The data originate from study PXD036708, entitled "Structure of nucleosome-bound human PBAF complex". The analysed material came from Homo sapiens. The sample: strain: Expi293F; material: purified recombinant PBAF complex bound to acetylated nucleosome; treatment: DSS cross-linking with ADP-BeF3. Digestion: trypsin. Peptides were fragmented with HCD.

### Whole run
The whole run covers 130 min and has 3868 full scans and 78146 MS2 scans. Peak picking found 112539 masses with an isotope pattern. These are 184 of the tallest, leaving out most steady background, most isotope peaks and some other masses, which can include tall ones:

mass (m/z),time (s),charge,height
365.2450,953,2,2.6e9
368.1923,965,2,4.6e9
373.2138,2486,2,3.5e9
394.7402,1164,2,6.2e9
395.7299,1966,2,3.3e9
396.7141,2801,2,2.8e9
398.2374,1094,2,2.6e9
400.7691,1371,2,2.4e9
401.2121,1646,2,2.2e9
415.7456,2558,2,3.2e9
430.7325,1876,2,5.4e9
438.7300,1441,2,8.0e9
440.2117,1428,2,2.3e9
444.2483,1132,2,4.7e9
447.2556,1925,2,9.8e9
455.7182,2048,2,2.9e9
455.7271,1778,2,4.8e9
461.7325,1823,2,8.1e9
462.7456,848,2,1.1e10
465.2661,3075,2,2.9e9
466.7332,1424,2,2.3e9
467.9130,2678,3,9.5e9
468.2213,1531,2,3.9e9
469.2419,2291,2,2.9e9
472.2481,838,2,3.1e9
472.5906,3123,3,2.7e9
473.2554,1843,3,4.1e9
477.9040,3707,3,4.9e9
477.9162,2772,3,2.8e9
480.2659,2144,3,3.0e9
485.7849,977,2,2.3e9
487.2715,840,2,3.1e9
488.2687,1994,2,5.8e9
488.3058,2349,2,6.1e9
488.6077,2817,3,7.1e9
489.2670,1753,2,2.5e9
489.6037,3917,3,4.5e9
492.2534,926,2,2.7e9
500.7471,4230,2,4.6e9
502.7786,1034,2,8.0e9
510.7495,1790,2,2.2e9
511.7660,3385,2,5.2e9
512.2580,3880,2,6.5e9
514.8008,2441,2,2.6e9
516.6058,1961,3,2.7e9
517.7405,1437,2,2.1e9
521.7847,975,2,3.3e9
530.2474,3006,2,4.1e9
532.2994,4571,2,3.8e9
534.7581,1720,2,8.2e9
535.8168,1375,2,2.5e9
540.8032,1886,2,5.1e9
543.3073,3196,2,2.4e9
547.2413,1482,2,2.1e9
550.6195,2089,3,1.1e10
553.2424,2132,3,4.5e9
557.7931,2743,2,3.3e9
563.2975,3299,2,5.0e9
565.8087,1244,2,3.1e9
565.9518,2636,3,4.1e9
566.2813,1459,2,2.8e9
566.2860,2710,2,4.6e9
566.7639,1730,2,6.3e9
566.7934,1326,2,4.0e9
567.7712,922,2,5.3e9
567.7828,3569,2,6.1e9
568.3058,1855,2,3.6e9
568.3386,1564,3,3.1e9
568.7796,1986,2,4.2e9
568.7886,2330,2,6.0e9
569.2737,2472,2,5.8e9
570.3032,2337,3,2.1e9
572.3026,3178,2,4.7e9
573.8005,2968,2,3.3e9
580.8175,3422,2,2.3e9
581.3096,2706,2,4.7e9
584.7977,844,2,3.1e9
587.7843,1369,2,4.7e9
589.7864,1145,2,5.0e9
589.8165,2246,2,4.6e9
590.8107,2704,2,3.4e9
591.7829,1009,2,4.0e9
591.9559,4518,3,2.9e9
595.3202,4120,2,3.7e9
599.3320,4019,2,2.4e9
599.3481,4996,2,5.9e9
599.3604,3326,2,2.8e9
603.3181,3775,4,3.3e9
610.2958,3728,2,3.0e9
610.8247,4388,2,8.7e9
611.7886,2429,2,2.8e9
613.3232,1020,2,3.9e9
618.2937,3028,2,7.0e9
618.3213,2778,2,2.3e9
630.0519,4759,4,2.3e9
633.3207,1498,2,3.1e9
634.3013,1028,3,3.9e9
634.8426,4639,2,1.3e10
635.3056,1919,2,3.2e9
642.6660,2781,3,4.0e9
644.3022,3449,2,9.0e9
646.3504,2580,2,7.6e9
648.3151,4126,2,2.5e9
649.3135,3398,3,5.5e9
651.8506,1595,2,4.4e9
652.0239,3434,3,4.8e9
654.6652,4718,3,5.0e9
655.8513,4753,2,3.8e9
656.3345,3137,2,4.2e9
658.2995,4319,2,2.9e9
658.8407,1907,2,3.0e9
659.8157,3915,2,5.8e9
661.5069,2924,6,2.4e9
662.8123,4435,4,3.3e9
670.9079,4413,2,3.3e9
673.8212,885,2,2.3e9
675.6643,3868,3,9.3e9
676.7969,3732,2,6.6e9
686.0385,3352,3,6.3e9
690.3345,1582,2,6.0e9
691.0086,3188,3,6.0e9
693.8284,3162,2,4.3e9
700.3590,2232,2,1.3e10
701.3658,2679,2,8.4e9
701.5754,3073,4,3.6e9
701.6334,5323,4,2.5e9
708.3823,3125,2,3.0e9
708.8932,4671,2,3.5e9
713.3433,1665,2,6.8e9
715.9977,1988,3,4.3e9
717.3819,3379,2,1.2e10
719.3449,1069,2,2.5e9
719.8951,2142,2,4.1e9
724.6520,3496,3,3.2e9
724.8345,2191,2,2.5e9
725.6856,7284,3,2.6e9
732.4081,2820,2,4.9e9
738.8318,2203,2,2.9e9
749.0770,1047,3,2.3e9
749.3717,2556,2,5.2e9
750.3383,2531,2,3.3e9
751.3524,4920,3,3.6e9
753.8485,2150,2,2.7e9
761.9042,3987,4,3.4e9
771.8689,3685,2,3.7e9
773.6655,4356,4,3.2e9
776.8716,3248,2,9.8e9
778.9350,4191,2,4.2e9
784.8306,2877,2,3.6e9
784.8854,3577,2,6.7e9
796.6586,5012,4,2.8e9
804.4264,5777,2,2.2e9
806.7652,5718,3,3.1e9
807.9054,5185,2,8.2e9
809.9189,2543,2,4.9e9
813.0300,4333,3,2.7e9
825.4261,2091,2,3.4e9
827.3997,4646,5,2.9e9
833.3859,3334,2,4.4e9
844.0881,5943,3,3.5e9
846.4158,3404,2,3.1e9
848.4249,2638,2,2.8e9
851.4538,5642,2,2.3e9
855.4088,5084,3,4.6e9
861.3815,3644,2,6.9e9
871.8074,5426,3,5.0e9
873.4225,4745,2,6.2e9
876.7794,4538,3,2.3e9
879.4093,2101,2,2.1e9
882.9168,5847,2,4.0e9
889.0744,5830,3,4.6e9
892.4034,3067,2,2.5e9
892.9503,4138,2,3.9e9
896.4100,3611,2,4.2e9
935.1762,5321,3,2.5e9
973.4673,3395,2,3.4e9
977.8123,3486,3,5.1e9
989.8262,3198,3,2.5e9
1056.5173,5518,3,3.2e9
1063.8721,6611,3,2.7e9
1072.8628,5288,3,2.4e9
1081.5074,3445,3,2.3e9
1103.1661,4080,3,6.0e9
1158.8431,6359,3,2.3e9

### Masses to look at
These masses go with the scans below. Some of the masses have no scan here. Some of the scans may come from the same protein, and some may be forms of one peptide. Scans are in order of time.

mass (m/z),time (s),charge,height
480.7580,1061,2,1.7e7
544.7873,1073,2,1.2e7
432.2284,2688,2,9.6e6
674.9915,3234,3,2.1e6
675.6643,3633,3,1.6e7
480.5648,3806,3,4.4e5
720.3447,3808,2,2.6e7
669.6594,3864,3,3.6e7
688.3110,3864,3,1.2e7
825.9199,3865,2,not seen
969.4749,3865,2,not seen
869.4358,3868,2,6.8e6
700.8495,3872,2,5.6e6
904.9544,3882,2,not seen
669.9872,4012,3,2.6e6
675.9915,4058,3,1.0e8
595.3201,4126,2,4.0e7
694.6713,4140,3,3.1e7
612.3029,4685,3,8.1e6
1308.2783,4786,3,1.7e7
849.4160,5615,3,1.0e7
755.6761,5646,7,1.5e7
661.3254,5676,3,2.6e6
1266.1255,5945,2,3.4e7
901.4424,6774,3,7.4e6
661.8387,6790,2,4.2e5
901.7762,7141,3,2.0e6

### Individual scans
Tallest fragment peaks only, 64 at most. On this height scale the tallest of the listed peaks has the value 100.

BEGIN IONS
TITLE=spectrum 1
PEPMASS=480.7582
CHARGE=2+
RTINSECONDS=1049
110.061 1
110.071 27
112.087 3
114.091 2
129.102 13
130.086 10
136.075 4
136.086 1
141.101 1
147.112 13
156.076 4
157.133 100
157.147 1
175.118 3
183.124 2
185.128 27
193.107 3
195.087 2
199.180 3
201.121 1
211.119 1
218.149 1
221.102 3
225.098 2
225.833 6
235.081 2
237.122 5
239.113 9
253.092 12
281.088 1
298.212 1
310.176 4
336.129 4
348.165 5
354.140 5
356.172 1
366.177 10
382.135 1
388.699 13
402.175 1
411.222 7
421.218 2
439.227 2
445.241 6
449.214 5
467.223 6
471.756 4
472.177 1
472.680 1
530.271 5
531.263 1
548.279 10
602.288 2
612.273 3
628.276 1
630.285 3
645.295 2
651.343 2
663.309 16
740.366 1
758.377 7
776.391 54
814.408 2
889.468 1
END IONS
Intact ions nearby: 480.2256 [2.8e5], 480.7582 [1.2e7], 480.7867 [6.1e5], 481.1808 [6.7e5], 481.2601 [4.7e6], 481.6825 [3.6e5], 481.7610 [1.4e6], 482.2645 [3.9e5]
Match: AILDHTYK (prob. 99%)
Fragment matches: 110.071 imm. H, 129.102 y1-18, 130.086 y1-17, 136.075 imm. Y, 147.112 y1, 157.133 a2, 185.128 b2, 211.119 internal HT-28, 221.102 internal HT-18, 225.098 internal DH-28, 239.113 internal HT, 253.092 internal DH, 298.212 b3, 310.176 y2, 336.129 internal DHT-18, 354.140 internal DHT, 366.177 internal LDH, 388.699 y6^2, 402.175 internal HTY, 411.222 y3, 445.241 y7^2, 467.223 internal LDHT, 471.756 parent-18^2, 530.271 y4-18, 548.279 y4, 645.295 y5-18, 651.343 b6, 663.309 y5, 758.377 y6-18, 776.391 y6, 814.408 b7, 889.468 y7

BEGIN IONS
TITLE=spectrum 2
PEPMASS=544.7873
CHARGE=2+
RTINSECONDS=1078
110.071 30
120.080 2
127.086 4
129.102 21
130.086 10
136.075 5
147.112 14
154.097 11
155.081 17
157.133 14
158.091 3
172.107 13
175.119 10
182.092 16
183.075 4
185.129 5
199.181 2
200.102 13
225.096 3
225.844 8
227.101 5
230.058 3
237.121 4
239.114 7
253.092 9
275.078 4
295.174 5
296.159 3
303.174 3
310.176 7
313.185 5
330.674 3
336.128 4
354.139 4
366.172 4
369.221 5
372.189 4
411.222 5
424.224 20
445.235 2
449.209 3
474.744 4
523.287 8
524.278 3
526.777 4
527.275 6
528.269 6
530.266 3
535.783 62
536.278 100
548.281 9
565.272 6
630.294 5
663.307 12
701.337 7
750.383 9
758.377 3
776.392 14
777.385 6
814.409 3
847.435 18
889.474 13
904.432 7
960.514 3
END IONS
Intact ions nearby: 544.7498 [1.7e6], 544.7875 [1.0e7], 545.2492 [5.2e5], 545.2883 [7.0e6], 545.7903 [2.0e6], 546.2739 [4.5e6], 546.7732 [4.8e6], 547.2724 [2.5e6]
Compared with scan 1, the neutral mass is about 128.06 Da heavier. The peaks in common include scan 1's y1, y2, y3, y4, y5, y6 and y7. Moved by the same mass: scan 1's b2 to 313.185 (b3 here).
Match: QAILDHTYK (prob. 99%)
Fragment matches: 110.071 imm. H, 129.102 y1-18, 130.086 y1-17, 136.075 imm. Y, 147.112 y1, 157.133 internal AI-28, 172.107 a2, 182.092 b2-18, 183.075 b2-17, 185.129 internal AI, 200.102 b2, 225.096 internal DH-28, 239.114 internal HT, 253.092 internal DH, 295.174 b3-18, 296.159 b3-17, 310.176 y2, 313.185 b3, 330.674 b6-18^2, 336.128 internal DHT-18, 354.139 internal DHT, 411.222 y3, 523.287 b5-18, 530.266 y4-18, 535.783 parent-18^2, 536.278 parent-17^2, 548.281 y4, 663.307 y5, 758.377 y6-18, 776.392 y6, 889.474 y7, 960.514 y8

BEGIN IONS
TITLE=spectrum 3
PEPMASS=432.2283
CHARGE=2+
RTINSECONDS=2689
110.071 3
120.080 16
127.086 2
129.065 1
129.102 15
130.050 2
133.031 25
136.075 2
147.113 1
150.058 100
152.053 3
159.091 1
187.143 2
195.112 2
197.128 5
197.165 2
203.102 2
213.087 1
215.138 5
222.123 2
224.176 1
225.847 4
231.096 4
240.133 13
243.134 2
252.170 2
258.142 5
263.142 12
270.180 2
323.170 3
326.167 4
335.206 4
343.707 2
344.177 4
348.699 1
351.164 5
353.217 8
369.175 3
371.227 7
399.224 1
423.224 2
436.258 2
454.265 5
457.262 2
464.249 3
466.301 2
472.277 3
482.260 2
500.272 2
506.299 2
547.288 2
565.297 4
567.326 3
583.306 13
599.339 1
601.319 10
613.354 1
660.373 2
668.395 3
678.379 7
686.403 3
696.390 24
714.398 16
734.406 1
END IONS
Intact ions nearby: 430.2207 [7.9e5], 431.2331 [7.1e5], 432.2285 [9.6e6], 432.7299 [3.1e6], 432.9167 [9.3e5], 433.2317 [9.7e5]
Match: EKLTELM (prob. 99%)
Fragment matches: 150.058 y1, 187.143 internal LT-28, 197.128 internal LT-18, 203.102 internal TE-28, 213.087 internal TE-18, 215.138 internal LT, 231.096 internal TE, 240.133 b2-18, 243.134 internal EL, 258.142 b2, 263.142 y2, 326.167 internal LTE-18, 344.177 internal LTE, 348.699 b6-18^2, 353.217 b3-18, 371.227 b3, 423.224 parent-18^2, 454.265 b4-18, 457.262 internal LTEL, 472.277 b4, 583.306 b5-18, 601.319 b5, 686.403 a6, 696.390 b6-18, 714.398 b6, 734.406 y6

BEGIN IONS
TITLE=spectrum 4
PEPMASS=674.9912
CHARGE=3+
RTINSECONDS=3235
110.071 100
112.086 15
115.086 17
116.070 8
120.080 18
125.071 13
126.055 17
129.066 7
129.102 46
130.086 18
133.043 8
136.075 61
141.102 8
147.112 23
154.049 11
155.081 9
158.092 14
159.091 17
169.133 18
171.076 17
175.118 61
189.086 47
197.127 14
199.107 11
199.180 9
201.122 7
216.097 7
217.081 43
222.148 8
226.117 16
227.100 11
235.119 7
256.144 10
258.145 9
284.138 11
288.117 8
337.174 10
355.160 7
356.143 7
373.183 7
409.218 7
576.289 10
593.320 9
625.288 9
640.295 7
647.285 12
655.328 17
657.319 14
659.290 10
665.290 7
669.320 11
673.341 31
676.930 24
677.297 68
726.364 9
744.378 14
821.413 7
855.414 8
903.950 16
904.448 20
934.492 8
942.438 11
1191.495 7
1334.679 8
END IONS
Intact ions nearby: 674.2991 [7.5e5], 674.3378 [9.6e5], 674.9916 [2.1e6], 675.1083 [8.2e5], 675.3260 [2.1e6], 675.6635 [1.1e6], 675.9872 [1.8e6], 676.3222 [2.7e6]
Match: SEASLHPVLM(+15.99)SE(-18.01)APWNTR (prob. 55%); alternatively SEASLHPVLM(+15.99)S(-18.01)EAPWNTR (prob. 35%)
The site of the modification is ambiguous.
Fragment matches, taking the likeliest candidate: 110.071 imm. H, 112.086 imm. R-17, 158.092 y1-17, 159.091 imm. W, 169.133 internal PV-28, 175.118 y1, 189.086 a2, 197.127 internal PV, 201.122 internal SL, 216.097 internal NT, 217.081 b2, 235.119 internal HP, 256.144 internal PW-28, 284.138 internal PW, 288.117 b3, 337.174 y5^2, 373.183 y3-17, 409.218 internal ASLH, 576.289 y4, 625.288 b6, 640.295 b12^2, 655.328 y5-18, 669.320 parent-17^3, 673.341 y5, 726.364 y6-18, 744.378 y6, 821.413 b8, 855.414 y7, 903.950 y16^2, 904.448 y16^2 isotope, 934.492 b9, 942.438 y8, 1334.679 y12-64

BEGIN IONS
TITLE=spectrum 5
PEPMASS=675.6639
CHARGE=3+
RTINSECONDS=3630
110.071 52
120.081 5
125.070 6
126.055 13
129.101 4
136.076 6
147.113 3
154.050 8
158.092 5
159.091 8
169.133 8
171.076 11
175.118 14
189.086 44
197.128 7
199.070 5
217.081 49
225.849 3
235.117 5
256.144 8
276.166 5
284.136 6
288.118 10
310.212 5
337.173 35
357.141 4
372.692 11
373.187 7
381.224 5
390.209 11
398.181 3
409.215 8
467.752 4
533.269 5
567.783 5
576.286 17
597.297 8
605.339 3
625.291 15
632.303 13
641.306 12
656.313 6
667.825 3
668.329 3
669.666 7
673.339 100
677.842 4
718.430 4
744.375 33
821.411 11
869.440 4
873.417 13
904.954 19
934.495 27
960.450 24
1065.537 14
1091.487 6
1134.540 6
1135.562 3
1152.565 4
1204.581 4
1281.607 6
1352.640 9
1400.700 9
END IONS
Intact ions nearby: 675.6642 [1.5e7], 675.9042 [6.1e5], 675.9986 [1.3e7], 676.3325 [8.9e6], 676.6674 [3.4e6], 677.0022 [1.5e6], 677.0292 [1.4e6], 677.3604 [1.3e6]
Match: SEASLHPVLMSEAPWNTR (prob. 99%)
Fragment matches: 110.071 imm. H, 158.092 y1-17, 159.091 imm. W, 169.133 internal PV-28, 175.118 y1, 189.086 a2, 197.128 internal PV, 199.070 b2-18, 217.081 b2, 235.117 internal HP, 256.144 internal PW-28, 276.166 y2, 284.136 internal PW, 288.118 b3, 310.212 internal PVL, 337.173 y5^2, 357.141 b4-18, 372.692 y6^2, 390.209 y3, 398.181 internal PWN, 409.215 internal ASLH, 467.752 b9^2, 533.269 b10^2, 567.783 b11-18^2, 576.286 y4, 597.297 a6, 625.291 b6, 632.303 b12-18^2, 641.306 b12^2, 656.313 y5-17, 667.825 b13-18^2, 668.329 b13-18^2 isotope, 669.666 parent-18^3, 673.339 y5, 744.375 y6, 821.411 b8, 869.440 y15^2, 873.417 y7, 904.954 y16^2, 934.495 b9, 960.450 y8, 1065.537 b10, 1091.487 y9, 1152.565 b11, 1204.581 y10, 1281.607 b12, 1352.640 b13, 1400.700 y12

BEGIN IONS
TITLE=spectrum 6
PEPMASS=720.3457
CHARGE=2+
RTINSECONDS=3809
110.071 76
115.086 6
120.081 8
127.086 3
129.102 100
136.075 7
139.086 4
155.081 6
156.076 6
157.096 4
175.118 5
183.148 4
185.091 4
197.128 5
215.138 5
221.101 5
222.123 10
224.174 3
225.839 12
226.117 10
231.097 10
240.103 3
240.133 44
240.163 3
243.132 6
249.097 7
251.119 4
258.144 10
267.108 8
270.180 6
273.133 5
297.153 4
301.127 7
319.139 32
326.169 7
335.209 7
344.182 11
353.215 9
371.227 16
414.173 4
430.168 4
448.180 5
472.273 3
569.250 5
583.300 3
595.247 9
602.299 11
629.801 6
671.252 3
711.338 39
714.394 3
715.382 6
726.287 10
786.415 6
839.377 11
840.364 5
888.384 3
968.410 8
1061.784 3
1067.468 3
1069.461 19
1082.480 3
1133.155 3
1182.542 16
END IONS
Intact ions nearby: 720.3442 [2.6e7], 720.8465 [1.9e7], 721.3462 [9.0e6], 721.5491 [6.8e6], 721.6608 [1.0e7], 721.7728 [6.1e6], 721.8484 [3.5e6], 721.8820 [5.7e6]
Compared with scan 3, this peptide measures about 576.23 Da heavier. Shared peaks include that scan's b2, b3, b4 and b6. Shifted by that mass: scan 3's y1 to 726.287 (y5 here), y2 to 839.377 (y6 here).
Match: EKLTELMFEHY (prob. 99%)
Fragment matches: 110.071 imm. H, 120.081 imm. F, 136.075 imm. Y, 197.128 internal LT-18, 215.138 internal LT, 231.097 internal TE, 240.133 b2-18, 243.132 internal EL, 249.097 internal EH-18, 258.144 b2, 267.108 internal EH, 301.127 y2-18, 319.139 y2, 326.169 internal LTE-18, 344.182 internal LTE, 353.215 b3-18, 371.227 b3, 414.173 internal FEH, 430.168 y3-18, 448.180 y3, 472.273 b4, 583.300 b5-18, 595.247 y4, 629.801 b10^2, 711.338 parent-18^2, 714.394 b6, 726.287 y5, 839.377 y6, 968.410 y7, 1069.461 y8, 1182.542 y9

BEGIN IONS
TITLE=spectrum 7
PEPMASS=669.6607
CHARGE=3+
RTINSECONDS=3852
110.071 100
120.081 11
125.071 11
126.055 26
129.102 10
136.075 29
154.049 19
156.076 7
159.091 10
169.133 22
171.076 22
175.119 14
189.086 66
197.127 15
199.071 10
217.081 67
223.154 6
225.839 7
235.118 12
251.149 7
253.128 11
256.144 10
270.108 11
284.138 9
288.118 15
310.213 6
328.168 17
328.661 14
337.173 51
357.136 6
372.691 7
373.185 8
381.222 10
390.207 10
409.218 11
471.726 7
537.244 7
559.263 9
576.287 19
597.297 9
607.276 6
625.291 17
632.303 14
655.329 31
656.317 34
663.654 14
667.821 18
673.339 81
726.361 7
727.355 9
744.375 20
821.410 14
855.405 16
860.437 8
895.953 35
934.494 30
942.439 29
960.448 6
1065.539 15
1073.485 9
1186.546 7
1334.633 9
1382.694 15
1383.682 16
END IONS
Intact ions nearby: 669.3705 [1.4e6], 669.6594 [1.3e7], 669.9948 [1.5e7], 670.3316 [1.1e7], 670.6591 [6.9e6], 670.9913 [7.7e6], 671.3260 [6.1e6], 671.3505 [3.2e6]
Against scan 5, the neutral mass is about 18.01 Da lighter. Recurring here: that scan's b10, y1, y3, y4, y5, y5^2, y6 and y6^2. Moved by the same mass, divided by the ion's charge: scan 5's b12^2 to 632.303, b13 to 1334.633, y7 to 855.405, y8 to 942.439, y9 to 1073.485.
Match: SEASLHPVLMSE(-18.01)APWNTR (prob. 70%); alternatively SEASLHPVLMS(-18.01)EAPWNTR (prob. 20%)
The site of the modification is ambiguous.
Fragment matches, taking the likeliest candidate: 110.071 imm. H, 159.091 imm. W, 169.133 internal PV-28, 175.119 y1, 189.086 a2, 197.127 internal PV, 199.071 b2-18, 217.081 b2, 223.154 internal LH-28, 235.118 internal HP, 251.149 internal LH, 256.144 internal PW-28, 270.108 b3-18, 284.138 internal PW, 288.118 b3, 310.213 internal PVL, 328.168 y5-18^2, 328.661 y5-17^2, 337.173 y5^2, 357.136 b4-18, 372.691 y6^2, 373.185 y3-17, 390.207 y3, 409.218 internal ASLH, 471.726 y8^2, 537.244 y9^2, 559.263 y4-17, 576.287 y4, 597.297 a6, 607.276 b6-18, 625.291 b6, 632.303 b12^2, 655.329 y5-18, 656.317 y5-17, 663.654 parent-18^3, 667.821 b13^2, 673.339 y5, 726.361 y6-18, 727.355 y6-17, 744.375 y6, 821.410 b8, 855.405 y7, 860.437 y15^2, 895.953 y16^2, 934.494 b9, 942.439 y8, 1065.539 b10, 1073.485 y9, 1186.546 y10, 1334.633 b13, 1382.694 y12

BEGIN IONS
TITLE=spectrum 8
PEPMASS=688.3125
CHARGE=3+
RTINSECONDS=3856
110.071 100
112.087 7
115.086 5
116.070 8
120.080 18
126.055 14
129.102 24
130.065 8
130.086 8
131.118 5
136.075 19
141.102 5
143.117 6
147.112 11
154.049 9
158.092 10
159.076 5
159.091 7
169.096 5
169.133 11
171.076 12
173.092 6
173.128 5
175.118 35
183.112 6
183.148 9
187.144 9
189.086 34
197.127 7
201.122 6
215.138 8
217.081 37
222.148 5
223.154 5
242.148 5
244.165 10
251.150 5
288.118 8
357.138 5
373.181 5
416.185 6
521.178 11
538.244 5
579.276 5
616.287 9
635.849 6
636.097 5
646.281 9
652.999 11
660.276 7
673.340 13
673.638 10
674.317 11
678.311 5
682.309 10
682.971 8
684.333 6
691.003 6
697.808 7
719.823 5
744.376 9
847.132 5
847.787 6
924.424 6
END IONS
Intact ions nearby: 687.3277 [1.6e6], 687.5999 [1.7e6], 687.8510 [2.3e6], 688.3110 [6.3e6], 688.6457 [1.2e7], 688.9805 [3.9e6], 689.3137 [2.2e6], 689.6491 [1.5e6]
Match: SEASLHPVLMSEAPWNTR with a calcium ion in place of two protons (+37.947 Da); the site is not settled (prob. 40%)
Fragment matches: 110.071 imm. H, 112.087 imm. R-17, 141.102 internal AP-28, 158.092 y1-17, 159.076 internal AS, 159.091 imm. W, 169.096 internal AP, 169.133 internal PV-28, 173.128 internal SL-28, 175.118 y1, 183.112 internal SL-18, 189.086 a2, 197.127 internal PV, 201.122 internal SL, 217.081 b2, 223.154 internal LH-28, 251.150 internal LH, 288.118 b3, 357.138 b4-18, 373.181 y3-17, 616.287 y16^3, 660.276 b12^2, 673.340 y5, 682.309 parent-18^3, 719.823 y12^2, 744.376 y6

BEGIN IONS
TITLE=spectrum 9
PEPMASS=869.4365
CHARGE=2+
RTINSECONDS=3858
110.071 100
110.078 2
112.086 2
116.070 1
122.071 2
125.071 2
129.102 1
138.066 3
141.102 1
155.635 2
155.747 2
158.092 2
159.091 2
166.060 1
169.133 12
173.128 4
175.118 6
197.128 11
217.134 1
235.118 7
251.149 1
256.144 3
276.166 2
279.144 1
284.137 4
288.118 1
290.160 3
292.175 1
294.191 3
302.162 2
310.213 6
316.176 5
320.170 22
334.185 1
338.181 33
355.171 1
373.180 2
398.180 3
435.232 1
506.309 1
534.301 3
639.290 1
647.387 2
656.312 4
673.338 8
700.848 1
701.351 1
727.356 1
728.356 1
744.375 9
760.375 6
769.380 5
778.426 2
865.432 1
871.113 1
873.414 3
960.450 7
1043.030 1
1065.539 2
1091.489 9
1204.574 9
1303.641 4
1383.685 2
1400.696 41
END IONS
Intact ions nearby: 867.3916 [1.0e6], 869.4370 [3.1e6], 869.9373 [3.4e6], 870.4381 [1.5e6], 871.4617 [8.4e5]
Relative to scan 5, the neutral mass is about 287.11 Da lighter. The peaks in common include that scan's y2, y5, y6, y7, y8, y9, y10 and y12. Moved by the same mass: scan 5's b6 to 338.181 (b3 here), b8 to 534.301 (b5 here), b9 to 647.387 (b6 here), b10 to 778.426 (b7 here), b13 to 1065.539 (b10 here).
Match: SLHPVLMSEAPWNTR (prob. 99%)
Fragment matches: 110.071 imm. H, 112.086 imm. R-17, 158.092 y1-17, 159.091 imm. W, 169.133 internal PV-28, 173.128 a2, 175.118 y1, 197.128 internal PV, 235.118 internal HP, 251.149 internal LH, 256.144 internal PW-28, 276.166 y2, 284.137 internal PW, 288.118 internal SEA, 310.213 internal PVL, 320.170 b3-18, 334.185 internal HPV, 338.181 b3, 373.180 y3-17, 398.180 internal PWN, 435.232 b4, 506.309 a5, 534.301 b5, 647.387 b6, 656.312 y5-17, 673.338 y5, 700.848 y12^2, 701.351 y12^2 isotope, 727.356 y6-17, 744.375 y6, 760.375 y13-18^2, 769.380 y13^2, 778.426 b7, 873.414 y7, 960.450 y8, 1065.539 b10, 1091.489 y9, 1204.574 y10, 1303.641 y11, 1400.696 y12

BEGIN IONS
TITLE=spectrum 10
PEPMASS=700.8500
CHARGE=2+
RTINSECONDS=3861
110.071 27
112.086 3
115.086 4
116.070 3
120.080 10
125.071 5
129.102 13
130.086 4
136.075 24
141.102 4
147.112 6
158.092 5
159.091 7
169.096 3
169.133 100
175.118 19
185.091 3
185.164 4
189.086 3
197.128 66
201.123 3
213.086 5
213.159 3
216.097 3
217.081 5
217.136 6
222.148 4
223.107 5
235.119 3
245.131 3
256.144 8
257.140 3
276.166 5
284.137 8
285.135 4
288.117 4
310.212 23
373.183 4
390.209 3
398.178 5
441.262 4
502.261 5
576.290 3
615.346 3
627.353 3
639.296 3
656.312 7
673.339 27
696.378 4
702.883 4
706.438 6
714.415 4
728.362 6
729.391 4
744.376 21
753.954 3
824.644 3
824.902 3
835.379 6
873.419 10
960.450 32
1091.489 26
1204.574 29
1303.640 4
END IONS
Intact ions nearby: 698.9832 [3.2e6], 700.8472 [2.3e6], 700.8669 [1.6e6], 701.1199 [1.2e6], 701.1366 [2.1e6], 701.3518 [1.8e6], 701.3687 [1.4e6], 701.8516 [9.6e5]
Relative to scan 9, the neutral mass is about 337.17 Da lighter. The peaks in common include that scan's y2, y5, y6, y7, y8, y9, y10 and y11. Moved by the same mass: scan 9's b5 to 197.128 (b2 here), b6 to 310.212 (b3 here), b10 to 728.362 (b7 here).
Match: PVLMSEAPWNTR (prob. 99%)
Fragment matches: 112.086 imm. R-17, 141.102 internal AP-28, 158.092 y1-17, 159.091 imm. W, 169.096 internal AP, 169.133 a2, 175.118 y1, 185.164 internal VL-28, 189.086 internal SE-28, 197.128 b2, 213.159 internal VL, 216.097 internal NT, 217.081 internal SE, 217.136 internal LM-28, 245.131 internal LM, 256.144 internal PW-28, 276.166 y2, 284.137 internal PW, 288.117 internal SEA, 310.212 b3, 373.183 y3-17, 390.209 y3, 398.178 internal PWN, 576.290 y4, 656.312 y5-17, 673.339 y5, 728.362 b7, 744.376 y6, 873.419 y7, 960.450 y8, 1091.489 y9, 1204.574 y10, 1303.640 y11

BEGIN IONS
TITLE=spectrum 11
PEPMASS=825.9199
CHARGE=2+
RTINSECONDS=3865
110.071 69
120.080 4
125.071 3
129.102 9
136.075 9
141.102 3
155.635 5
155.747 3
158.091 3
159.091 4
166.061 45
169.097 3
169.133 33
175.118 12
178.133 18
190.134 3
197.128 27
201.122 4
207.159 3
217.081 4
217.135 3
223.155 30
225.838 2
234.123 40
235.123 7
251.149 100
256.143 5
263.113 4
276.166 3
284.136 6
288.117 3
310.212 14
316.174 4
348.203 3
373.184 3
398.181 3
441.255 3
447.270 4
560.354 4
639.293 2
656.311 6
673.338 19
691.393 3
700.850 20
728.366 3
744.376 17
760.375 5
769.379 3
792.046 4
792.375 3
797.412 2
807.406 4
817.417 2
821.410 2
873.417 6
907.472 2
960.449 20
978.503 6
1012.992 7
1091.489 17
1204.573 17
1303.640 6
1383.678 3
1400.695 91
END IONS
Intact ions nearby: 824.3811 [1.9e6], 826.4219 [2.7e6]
Compared with scan 9, this peptide measures about 87.03 Da lighter. Shared peaks include scan 9's y7, y8, y9, y10, y11, y12, y12^2 and y13^2. Shifted by that mass: scan 9's b3 to 251.149 (b2 here), b4 to 348.203 (b3 here), b5 to 447.270 (b4 here), b6 to 560.354 (b5 here), b7 to 691.393 (b6 here).
Match: LHPVLMSEAPWNTR (prob. 99%)
Fragment matches: 110.071 imm. H, 141.102 internal AP-28, 158.091 y1-17, 159.091 imm. W, 169.097 internal AP, 169.133 internal PV-28, 175.118 y1, 197.128 internal PV, 217.081 internal SE, 223.155 a2, 251.149 b2, 256.143 internal PW-28, 276.166 y2, 284.136 internal PW, 288.117 internal SEA, 310.212 internal PVL, 348.203 b3, 373.184 y3-17, 398.181 internal PWN, 441.255 internal PVLM, 447.270 b4, 560.354 b5, 656.311 y5-17, 673.338 y5, 691.393 b6, 700.850 y12^2, 744.376 y6, 760.375 y13-18^2, 769.379 y13^2, 873.417 y7, 907.472 b8, 960.449 y8, 978.503 b9, 1091.489 y9, 1204.573 y10, 1303.640 y11, 1383.678 y12-17, 1400.695 y12

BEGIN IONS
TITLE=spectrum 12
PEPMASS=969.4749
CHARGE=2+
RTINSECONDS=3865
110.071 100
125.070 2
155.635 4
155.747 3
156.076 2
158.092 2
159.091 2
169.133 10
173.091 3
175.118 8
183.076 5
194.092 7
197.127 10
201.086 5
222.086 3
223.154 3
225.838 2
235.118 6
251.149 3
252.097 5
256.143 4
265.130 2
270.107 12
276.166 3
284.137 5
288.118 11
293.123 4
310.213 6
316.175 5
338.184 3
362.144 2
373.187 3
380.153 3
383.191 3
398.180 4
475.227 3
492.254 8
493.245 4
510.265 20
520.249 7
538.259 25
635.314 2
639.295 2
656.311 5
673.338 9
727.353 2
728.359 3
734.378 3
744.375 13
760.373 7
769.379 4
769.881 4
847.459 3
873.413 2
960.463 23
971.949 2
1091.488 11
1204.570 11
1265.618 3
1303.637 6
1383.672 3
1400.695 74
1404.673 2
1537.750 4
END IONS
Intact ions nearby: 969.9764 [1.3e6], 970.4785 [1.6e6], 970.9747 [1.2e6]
Against scan 5, the neutral mass is about 87.03 Da lighter. Shared peaks include scan 5's y1, y2, y5, y6, y7, y9, y10 and y12. Moved by the same mass: scan 5's b3 to 201.086 (b2 here), b6 to 538.259 (b5 here), b8 to 734.378 (b7 here), b9 to 847.459 (b8 here), b13 to 1265.618 (b12 here).
Match: EASLHPVLMSEAPWNTR (prob. 99%)
Fragment matches: 110.071 imm. H, 158.092 y1-17, 159.091 imm. W, 169.133 internal PV-28, 173.091 a2, 175.118 y1, 183.076 b2-18, 197.127 internal PV, 201.086 b2, 223.154 internal LH-28, 235.118 internal HP, 251.149 internal LH, 256.143 internal PW-28, 270.107 b3-18, 276.166 y2, 284.137 internal PW, 288.118 b3, 310.213 internal PVL, 383.191 b4-18, 398.180 internal PWN, 510.265 a5, 520.249 b5-18, 538.259 b5, 635.314 b6, 656.311 y5-17, 673.338 y5, 727.353 y6-17, 734.378 b7, 744.375 y6, 760.373 y13-18^2, 769.379 y13^2, 769.881 y13^2 isotope, 847.459 b8, 873.413 y7, 1091.488 y9, 1204.570 y10, 1265.618 b12, 1303.637 y11, 1383.672 y12-17, 1400.695 y12, 1537.750 y13

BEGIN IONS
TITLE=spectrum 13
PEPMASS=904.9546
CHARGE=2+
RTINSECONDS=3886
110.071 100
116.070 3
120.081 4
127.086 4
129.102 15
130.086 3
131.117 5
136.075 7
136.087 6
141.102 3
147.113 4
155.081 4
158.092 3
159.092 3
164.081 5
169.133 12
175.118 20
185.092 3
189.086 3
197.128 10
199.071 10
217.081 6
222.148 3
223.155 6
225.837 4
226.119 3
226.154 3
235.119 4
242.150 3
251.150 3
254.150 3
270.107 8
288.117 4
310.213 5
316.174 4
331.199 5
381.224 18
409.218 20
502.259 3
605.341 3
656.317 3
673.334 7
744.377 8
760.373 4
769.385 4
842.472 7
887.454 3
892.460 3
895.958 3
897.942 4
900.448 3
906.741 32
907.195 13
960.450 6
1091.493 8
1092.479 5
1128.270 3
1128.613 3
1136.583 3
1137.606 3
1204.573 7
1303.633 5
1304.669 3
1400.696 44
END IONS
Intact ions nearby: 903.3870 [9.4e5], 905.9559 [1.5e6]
Against scan 9, this peptide measures about 71.04 Da heavier. Shared peaks include that scan's y5, y6, y8, y9, y10, y11, y12 and y13^2. Moved by the same mass: scan 9's b3 to 409.218 (b4 here), b5 to 605.341 (b6 here), b10 to 1136.583 (b11 here).
Match: ASLHPVLMSEAPWNTR (prob. 99%)
Fragment matches: 110.071 imm. H, 158.092 y1-17, 159.092 imm. W, 169.133 internal PV-28, 175.118 y1, 189.086 internal SE-28, 197.128 internal PV, 199.071 internal SE-18, 217.081 internal SE, 223.155 internal LH-28, 235.119 internal HP, 251.150 internal LH, 254.150 b3-18, 270.107 internal SEA-18, 288.117 internal SEA, 310.213 internal PVL, 381.224 a4, 409.218 b4, 605.341 b6, 656.317 y5-17, 673.334 y5, 744.377 y6, 760.373 y13-18^2, 769.385 y13^2, 895.958 parent-18^2, 960.450 y8, 1091.493 y9, 1136.583 b11, 1204.573 y10, 1303.633 y11, 1400.696 y12

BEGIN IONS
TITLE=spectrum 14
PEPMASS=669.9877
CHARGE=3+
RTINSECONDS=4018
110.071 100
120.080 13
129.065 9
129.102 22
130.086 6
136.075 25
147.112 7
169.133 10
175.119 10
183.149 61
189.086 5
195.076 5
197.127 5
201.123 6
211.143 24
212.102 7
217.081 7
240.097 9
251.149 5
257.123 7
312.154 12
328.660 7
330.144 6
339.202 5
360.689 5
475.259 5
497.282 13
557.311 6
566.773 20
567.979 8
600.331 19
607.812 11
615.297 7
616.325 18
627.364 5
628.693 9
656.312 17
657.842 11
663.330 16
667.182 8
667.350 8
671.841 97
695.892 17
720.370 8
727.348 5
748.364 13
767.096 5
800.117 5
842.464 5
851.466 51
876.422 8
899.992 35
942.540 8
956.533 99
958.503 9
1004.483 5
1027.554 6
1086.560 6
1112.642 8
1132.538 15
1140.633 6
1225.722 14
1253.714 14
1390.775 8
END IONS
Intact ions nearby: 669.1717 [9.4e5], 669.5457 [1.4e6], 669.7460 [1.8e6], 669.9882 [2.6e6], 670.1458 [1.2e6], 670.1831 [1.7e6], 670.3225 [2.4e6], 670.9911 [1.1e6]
Match: SEASLHPVLMSEAPWN(-17.03)TR (prob. 25%)
Fragment matches: 110.071 imm. H, 175.119 y1, 189.086 a2, 217.081 b2, 328.660 y5^2, 656.312 y5, 727.348 y6, 1004.483 parent^2

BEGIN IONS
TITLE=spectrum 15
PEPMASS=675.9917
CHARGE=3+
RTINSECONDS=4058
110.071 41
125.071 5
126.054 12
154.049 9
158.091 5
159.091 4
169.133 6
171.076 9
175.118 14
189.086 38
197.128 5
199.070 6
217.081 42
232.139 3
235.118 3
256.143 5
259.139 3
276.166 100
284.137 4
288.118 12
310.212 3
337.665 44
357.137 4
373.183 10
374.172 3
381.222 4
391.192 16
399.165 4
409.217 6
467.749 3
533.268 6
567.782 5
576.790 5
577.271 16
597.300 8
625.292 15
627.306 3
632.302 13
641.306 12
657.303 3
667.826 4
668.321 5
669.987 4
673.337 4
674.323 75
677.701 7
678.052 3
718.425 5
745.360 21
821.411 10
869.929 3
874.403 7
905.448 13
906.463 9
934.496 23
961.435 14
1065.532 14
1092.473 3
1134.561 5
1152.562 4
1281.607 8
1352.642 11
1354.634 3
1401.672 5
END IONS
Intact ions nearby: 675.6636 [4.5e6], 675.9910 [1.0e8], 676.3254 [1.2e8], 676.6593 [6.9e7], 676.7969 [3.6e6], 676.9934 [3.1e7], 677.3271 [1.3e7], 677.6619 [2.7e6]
Against scan 5, this peptide measures about 0.98 Da heavier. Shared peaks include scan 5's b10, b10^2, b11, b12, b12^2, b13, y1 and y2. Moved by the same mass, divided by the ion's charge: that scan's y3 to 391.192, y4 to 577.271, y5 to 674.323, y5^2 to 337.665, y6 to 745.360.
Match: SEASLHPVLMSEAPWN(+0.98)TR (prob. 99%)
Fragment matches: 110.071 imm. H, 158.091 y1-17, 159.091 imm. W, 169.133 internal PV-28, 175.118 y1, 189.086 a2, 197.128 internal PV, 199.070 b2-18, 217.081 b2, 235.118 internal HP, 256.143 internal PW-28, 259.139 y2-17, 276.166 y2, 284.137 internal PW, 288.118 b3, 310.212 internal PVL, 337.665 y5^2, 357.137 b4-18, 373.183 y6^2, 391.192 y3, 399.165 internal PWN(+0.98), 409.217 internal ASLH, 467.749 b9^2, 533.268 b10^2, 567.782 b11-18^2, 576.790 b11^2, 577.271 y4, 597.300 a6, 625.292 b6, 632.302 b12-18^2, 641.306 b12^2, 667.826 b13-18^2, 669.987 parent-18^3, 674.323 y5, 745.360 y6, 821.411 b8, 869.929 y15^2, 874.403 y7, 905.448 y16^2, 934.496 b9, 961.435 y8, 1065.532 b10, 1092.473 y9, 1134.561 b11-18, 1152.562 b11, 1281.607 b12, 1352.642 b13, 1401.672 y12

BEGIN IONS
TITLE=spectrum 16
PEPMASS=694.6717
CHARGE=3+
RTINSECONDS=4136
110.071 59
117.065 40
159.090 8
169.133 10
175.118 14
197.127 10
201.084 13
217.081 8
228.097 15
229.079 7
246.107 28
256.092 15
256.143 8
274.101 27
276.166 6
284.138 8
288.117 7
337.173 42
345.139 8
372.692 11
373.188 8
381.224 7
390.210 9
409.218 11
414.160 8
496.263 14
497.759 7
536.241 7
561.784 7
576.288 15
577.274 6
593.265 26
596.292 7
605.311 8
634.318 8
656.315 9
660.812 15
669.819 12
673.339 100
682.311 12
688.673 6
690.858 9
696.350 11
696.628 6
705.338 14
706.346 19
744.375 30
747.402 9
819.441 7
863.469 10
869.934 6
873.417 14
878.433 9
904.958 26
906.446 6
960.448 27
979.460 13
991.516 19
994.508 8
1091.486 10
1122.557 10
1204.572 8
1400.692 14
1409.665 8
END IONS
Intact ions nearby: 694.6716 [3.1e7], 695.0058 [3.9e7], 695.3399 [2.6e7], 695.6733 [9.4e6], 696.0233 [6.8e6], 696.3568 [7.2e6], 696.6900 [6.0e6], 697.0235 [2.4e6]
Against scan 5, this peptide measures about 57.02 Da heavier. Shared peaks include that scan's y6, y6^2, y7, y8, y9, y10, y12 and y16^2. Shifted by that mass: that scan's b2 to 274.101, b3 to 345.139, b6 to 682.311, b8 to 878.433, b9 to 991.516.
Match: (+57.02)-SEASLHPVLMSEAPWNTR (prob. 60%); alternatively SE(+57.02)ASLHPVLMSEAPWNTR (prob. 15%)
The site of the modification is ambiguous.
Fragment matches, taking the likeliest candidate: 110.071 imm. H, 117.065 a1, 159.090 imm. W, 169.133 internal PV-28, 175.118 y1, 197.127 internal PV, 201.084 internal EA, 217.081 internal SE, 246.107 a2, 256.092 b2-18, 256.143 internal PW-28, 274.101 b2, 276.166 y2, 284.138 internal PW, 288.117 internal EAS, 337.173 y5^2, 345.139 b3, 372.692 y6^2, 390.210 y3, 409.218 internal ASLH, 414.160 b4-18, 496.263 b9^2, 561.784 b10^2, 576.288 y4, 596.292 b11-18^2, 656.315 y5-17, 660.812 b12-18^2, 669.819 b12^2, 673.339 y5, 682.311 b6, 688.673 parent-18^3, 705.338 b13^2, 744.375 y6, 873.417 y7, 878.433 b8, 904.958 y16^2, 960.448 y8, 991.516 b9, 1091.486 y9, 1122.557 b10, 1204.572 y10, 1400.692 y12, 1409.665 b13

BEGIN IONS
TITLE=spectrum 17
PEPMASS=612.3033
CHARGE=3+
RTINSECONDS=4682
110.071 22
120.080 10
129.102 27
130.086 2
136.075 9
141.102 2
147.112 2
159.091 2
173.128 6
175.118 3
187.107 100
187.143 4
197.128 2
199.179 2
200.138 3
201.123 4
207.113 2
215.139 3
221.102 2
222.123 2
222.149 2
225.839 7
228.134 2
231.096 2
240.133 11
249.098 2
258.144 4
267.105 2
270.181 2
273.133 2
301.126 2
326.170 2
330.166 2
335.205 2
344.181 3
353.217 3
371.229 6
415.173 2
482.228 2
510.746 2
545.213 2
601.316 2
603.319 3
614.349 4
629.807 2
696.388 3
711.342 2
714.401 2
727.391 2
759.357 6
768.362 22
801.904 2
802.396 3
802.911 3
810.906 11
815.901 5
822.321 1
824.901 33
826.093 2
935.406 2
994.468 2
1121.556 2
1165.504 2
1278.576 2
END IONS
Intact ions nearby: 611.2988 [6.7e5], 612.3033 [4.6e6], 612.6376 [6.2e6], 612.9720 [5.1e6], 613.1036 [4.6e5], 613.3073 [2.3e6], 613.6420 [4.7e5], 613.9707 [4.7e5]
Against scan 6, the neutral mass is about 395.21 Da heavier. Recurring here: that scan's b2, b3, b6 and b10^2.
Match: EKLTELMFEHYNIPA (prob. 99%)
Fragment matches: 110.071 imm. H, 120.080 imm. F, 136.075 imm. Y, 187.107 y2, 187.143 internal LT-28, 197.128 internal LT-18, 200.138 internal NI-28, 215.139 internal LT, 228.134 internal NI, 231.096 internal TE, 240.133 b2-18, 258.144 b2, 273.133 internal HY-28, 301.126 internal HY, 326.170 internal LTE-18, 344.181 internal LTE, 353.217 b3-18, 371.229 b3, 415.173 internal HYN, 545.213 internal MFEH, 601.316 b5, 629.807 b10^2, 696.388 b6-18, 711.342 b11^2, 714.401 b6, 759.357 b12-18^2, 768.362 b12^2, 815.901 b13-18^2, 824.901 b13^2, 1121.556 b9

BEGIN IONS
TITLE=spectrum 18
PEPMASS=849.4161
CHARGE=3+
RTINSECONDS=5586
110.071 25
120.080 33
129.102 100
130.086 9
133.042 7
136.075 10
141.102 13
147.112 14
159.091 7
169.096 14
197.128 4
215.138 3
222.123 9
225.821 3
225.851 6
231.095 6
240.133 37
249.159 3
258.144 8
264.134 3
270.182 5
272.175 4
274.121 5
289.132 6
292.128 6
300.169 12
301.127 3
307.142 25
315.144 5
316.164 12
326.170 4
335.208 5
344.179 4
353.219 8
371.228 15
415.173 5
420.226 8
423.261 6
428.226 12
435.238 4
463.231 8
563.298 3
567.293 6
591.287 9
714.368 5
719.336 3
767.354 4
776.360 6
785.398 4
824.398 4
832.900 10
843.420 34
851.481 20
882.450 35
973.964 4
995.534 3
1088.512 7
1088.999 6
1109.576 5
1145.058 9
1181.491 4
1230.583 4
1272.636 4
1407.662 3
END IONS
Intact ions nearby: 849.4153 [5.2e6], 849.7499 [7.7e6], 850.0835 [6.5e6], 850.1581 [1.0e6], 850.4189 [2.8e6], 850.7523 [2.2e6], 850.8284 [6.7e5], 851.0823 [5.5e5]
Match: EKLTELM(+15.99)FEHYNIPAFFLC(+57.02)K (prob. 99%)
Fragment matches: 110.071 imm. H, 120.080 imm. F, 129.102 y1-18, 130.086 y1-17, 133.042 imm. C(cam), 136.075 imm. Y, 141.102 internal PA-28, 147.112 y1, 169.096 internal PA, 197.128 internal LT-18, 215.138 internal LT, 231.095 internal TE, 240.133 b2-18, 258.144 b2, 274.121 internal LC(+57.02), 289.132 y2-18, 301.127 internal HY, 307.142 y2, 316.164 internal PAF, 326.170 internal LTE-18, 344.179 internal LTE, 353.219 b3-18, 371.228 b3, 415.173 internal HYN, 420.226 y3, 463.231 internal PAFF, 567.293 y4, 714.368 y5, 719.336 b11^2, 767.354 b12-18^2, 776.360 b12^2, 785.398 y6, 832.900 b13^2, 882.450 y7, 995.534 y8, 1088.512 y17^2, 1109.576 y9, 1145.058 y18^2, 1272.636 y10

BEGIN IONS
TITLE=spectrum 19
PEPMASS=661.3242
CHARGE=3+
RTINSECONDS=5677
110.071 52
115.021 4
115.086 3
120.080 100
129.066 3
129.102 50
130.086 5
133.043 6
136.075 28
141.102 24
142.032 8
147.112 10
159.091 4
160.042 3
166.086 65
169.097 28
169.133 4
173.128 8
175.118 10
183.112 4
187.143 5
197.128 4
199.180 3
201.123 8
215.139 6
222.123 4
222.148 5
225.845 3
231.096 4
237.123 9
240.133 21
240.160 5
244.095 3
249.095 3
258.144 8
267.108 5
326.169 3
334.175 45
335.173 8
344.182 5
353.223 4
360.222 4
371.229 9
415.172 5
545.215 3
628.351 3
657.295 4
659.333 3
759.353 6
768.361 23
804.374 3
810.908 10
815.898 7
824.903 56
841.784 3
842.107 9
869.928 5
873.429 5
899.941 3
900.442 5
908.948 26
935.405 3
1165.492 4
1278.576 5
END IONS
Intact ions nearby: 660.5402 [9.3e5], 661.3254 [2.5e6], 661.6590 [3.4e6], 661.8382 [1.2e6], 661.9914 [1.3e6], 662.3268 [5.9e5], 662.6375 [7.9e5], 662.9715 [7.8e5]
Against scan 17, the neutral mass is about 147.06 Da heavier. The peaks in common include that scan's b2, b3, b12^2 and b13^2. Moved by the same mass: that scan's y2 to 334.175 (y3 here).
Match: EKLTELMFEHYNIPAF (prob. 80%)
Fragment matches: 110.071 imm. H, 120.080 imm. F, 136.075 imm. Y, 141.102 internal PA-28, 166.086 y1, 169.097 internal PA, 187.143 internal LT-28, 197.128 internal LT-18, 215.139 internal LT, 231.096 internal TE, 237.123 y2, 240.133 b2-18, 249.095 internal EH-18, 258.144 b2, 267.108 internal EH, 326.169 internal LTE-18, 334.175 y3, 344.182 internal LTE, 371.229 b3, 415.172 internal HYN, 545.215 internal MFEH, 759.353 b12-18^2, 768.361 b12^2, 815.898 b13-18^2, 824.903 b13^2, 873.429 b14^2, 899.941 b15-18^2, 900.442 b15-17^2, 908.948 b15^2

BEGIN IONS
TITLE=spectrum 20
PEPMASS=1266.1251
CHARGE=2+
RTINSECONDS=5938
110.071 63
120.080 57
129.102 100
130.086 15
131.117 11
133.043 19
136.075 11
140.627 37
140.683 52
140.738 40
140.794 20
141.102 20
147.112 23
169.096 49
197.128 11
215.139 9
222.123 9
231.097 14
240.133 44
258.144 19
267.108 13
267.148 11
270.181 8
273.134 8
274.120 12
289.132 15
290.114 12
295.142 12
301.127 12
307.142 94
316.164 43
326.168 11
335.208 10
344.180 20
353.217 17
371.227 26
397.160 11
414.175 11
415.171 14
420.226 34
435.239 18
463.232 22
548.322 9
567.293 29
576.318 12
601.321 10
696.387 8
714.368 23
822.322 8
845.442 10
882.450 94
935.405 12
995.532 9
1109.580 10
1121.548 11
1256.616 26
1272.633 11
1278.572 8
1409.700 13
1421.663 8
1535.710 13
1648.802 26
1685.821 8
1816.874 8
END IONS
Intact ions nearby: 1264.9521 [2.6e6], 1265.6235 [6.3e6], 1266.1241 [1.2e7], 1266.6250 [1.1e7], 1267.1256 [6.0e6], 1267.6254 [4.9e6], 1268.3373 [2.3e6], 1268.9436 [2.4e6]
Match: EKLTELMFEHYNIPAFFLC(+57.02)K picked at isotope +1 (prob. 99%)
Fragment matches: 110.071 imm. H, 120.080 imm. F, 129.102 y1-18, 130.086 y1-17, 133.043 imm. C(cam), 136.075 imm. Y, 141.102 internal PA-28, 147.112 y1, 169.096 internal PA, 197.128 internal LT-18, 215.139 internal LT, 231.097 internal TE, 240.133 b2-18, 258.144 b2, 267.108 internal EH, 267.148 internal FF-28, 273.134 internal HY-28, 274.120 internal LC(+57.02), 289.132 y2-18, 290.114 y2-17, 295.142 internal FF, 301.127 internal HY, 307.142 y2, 316.164 internal PAF, 326.168 internal LTE-18, 344.180 internal LTE, 353.217 b3-18, 371.227 b3, 414.175 internal FEH, 415.171 internal HYN, 420.226 y3, 463.232 internal PAFF, 567.293 y4, 576.318 internal PAFFL, 601.321 b5, 696.387 b6-18, 714.368 y5, 845.442 b7, 882.450 y7, 995.532 y8, 1109.580 y9, 1121.548 b9, 1256.616 parent-18^2, 1272.633 y10, 1409.700 y11, 1421.663 b11, 1535.710 b12, 1648.802 b13, 1685.821 y13, 1816.874 b15

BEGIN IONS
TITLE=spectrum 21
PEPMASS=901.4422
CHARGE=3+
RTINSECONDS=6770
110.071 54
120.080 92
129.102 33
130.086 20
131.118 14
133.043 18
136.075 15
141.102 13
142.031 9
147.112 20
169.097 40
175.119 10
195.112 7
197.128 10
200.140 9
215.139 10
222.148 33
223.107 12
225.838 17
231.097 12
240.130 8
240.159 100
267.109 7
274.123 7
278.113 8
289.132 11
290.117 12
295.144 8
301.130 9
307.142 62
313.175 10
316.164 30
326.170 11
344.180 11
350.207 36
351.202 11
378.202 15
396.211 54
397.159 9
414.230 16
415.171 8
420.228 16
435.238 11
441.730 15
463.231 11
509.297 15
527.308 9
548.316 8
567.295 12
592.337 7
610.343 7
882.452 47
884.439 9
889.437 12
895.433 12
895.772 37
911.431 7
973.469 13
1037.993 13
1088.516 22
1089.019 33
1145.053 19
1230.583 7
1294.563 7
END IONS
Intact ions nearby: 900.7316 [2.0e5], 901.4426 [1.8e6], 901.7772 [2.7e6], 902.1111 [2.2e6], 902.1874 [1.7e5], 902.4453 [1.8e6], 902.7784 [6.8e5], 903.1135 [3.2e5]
Compared with scan 18, the neutral mass is about 156.08 Da heavier. The peaks in common include that scan's y1, y2, y3, y4, y7, y17^2 and y18^2.
Match: REKLTELM(+15.99)FEHYNIPAFFLC(+57.02)K (prob. 90%)
Fragment matches: 110.071 imm. H, 120.080 imm. F, 129.102 y1-18, 130.086 y1-17, 133.043 imm. C(cam), 136.075 imm. Y, 147.112 y1, 289.132 y2-18, 290.117 y2-17, 307.142 y2, 316.164 internal PAF, 326.170 internal LTE-18, 344.180 internal LTE, 415.171 internal HYN, 420.228 y3, 441.730 y7^2, 463.231 internal PAFF, 567.295 y4, 882.452 y7, 895.772 parent-17^3, 973.469 y15^2, 1037.993 y16^2, 1088.516 y17^2, 1089.019 y17^2 isotope, 1145.053 y18^2

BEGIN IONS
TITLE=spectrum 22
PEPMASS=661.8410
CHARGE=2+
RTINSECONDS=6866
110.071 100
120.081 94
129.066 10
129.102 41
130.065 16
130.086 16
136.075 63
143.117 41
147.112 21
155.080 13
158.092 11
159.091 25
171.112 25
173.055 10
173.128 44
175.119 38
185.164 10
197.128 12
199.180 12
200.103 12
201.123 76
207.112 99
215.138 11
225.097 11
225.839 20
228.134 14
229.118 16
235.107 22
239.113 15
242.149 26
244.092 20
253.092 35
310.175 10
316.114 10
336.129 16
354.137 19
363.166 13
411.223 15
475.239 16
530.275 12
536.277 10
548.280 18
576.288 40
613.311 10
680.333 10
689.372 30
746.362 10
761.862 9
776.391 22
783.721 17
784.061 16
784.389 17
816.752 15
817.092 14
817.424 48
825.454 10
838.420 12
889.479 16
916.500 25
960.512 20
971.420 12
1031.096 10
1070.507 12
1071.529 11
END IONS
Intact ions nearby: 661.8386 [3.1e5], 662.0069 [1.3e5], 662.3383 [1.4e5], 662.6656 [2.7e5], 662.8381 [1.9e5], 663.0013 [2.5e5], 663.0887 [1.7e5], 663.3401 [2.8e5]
Against scan 2, this peptide measures about 234.11 Da heavier. The peaks in common include that scan's y1, y2, y3, y4, y6, y7 and y8.
Match: SFQAILDHTYK (prob. 90%)
Fragment matches: 110.071 imm. H, 120.081 imm. F, 129.102 y1-18, 130.086 y1-17, 136.075 imm. Y, 147.112 y1, 207.112 a2, 235.107 b2, 310.175 y2, 336.129 internal DHT-18, 354.137 internal DHT, 363.166 b3, 411.223 y3, 530.275 y4-18, 536.277 y9-17^2, 548.280 y4, 776.391 y6, 889.479 y7, 960.512 y8

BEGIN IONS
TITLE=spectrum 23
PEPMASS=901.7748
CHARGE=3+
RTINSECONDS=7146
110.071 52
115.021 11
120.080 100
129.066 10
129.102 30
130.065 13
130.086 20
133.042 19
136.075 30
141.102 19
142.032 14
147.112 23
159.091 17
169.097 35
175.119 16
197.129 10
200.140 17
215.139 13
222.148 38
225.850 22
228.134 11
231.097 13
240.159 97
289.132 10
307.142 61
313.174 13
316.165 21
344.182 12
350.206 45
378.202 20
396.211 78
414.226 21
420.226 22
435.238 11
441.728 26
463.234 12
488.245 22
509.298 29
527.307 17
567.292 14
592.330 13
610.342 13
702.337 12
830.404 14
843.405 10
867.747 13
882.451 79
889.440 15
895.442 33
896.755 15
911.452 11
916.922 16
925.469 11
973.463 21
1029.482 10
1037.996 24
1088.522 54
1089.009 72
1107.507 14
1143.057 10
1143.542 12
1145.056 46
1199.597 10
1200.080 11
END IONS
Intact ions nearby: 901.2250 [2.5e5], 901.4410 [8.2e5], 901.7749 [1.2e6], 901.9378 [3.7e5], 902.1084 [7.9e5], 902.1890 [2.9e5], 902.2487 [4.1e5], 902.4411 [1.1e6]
Relative to scan 21, this peptide measures about 1.00 Da heavier. The peaks in common include scan 21's y3, y4, y7, y7^2, y15^2, y16^2, y17^2 and y18^2.
Match: R(+0.98)EKLTELM(+15.99)FEHYNIPAFFLC(+57.02)K (prob. 65%)
Fragment matches: 110.071 imm. H, 120.080 imm. F, 129.102 y1-18, 130.086 y1-17, 133.042 imm. C(cam), 136.075 imm. Y, 147.112 y1, 289.132 y2-18, 307.142 y2, 316.165 internal PAF, 344.182 internal LTE, 420.226 y3, 441.728 y7^2, 463.234 internal PAFF, 488.245 internal YNIP, 567.292 y4, 843.405 y13^2, 882.451 y7, 911.452 b14^2, 916.922 y14^2, 973.463 y15^2, 1029.482 y16-17^2, 1037.996 y16^2, 1088.522 y17^2, 1145.056 y18^2, 1200.080 y19-18^2

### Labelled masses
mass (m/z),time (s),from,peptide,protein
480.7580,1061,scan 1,AILDHTYK,ACTL6A
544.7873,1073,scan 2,QAILDHTYK,ACTL6A
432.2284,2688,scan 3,EKLTELM,ACTL6A (or a close relative)
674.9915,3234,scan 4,SEASLHPVLM(+15.99)SE(-18.01)APWNTR (site uncertain),ACTL6A
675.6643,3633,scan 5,SEASLHPVLMSEAPWNTR,ACTL6A
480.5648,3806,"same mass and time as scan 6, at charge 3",EKLTELMFEHY,ACTL6A
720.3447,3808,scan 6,EKLTELMFEHY,ACTL6A
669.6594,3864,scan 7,SEASLHPVLMSE(-18.01)APWNTR (site uncertain),ACTL6A
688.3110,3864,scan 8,"SEASLHPVLMSEAPWNTR and a calcium ion in place of two protons (+37.947 Da), position not fixed by the fragments (only a guess)","ACTL6A, if the peptide is right"
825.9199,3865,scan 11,LHPVLMSEAPWNTR,ACTL6A (or a close relative)
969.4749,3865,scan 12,EASLHPVLMSEAPWNTR,ACTL6A
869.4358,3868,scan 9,SLHPVLMSEAPWNTR,ACTL6A
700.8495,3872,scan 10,PVLMSEAPWNTR,ACTL6A (or a close relative)
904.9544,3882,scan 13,ASLHPVLMSEAPWNTR,ACTL6A
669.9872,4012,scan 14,SEASLHPVLMSEAPWN(-17.03)TR (only a guess),"ACTL6A, if the peptide is right"
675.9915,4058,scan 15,SEASLHPVLMSEAPWN(+0.98)TR,ACTL6A
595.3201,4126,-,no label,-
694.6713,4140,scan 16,(+57.02)-SEASLHPVLMSEAPWNTR (uncertain),"ACTL6A, if the peptide is right"
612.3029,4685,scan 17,EKLTELMFEHYNIPA,ACTL6A
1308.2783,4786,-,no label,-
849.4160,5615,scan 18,EKLTELM(+15.99)FEHYNIPAFFLC(+57.02)K,ACTL6A
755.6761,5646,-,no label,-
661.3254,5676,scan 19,EKLTELMFEHYNIPAF (uncertain),"ACTL6A, if the peptide is right"
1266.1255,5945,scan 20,EKLTELMFEHYNIPAFFLC(+57.02)K picked at isotope +1,ACTL6A
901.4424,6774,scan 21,REKLTELM(+15.99)FEHYNIPAFFLC(+57.02)K,ACTL6A
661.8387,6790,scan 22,SFQAILDHTYK,ACTL6A
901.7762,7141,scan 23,R(+0.98)EKLTELM(+15.99)FEHYNIPAFFLC(+57.02)K (uncertain),"ACTL6A, if the peptide is right"

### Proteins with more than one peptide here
- Scans 1, 2, 3, 4, 5, 6, 7, 9, 10, 11, 12, 13, 15, 17, 18, 20, 21 and 22: 14 peptides of Actin-like protein 6A (ACTL6A, O96019). These scans cover residues 98-108, 113-130 and 133-153 of its 429 residues. 3 of the peptides could also come from a close relative. Scans 8, 14, 16, 19 and 23 may belong here too.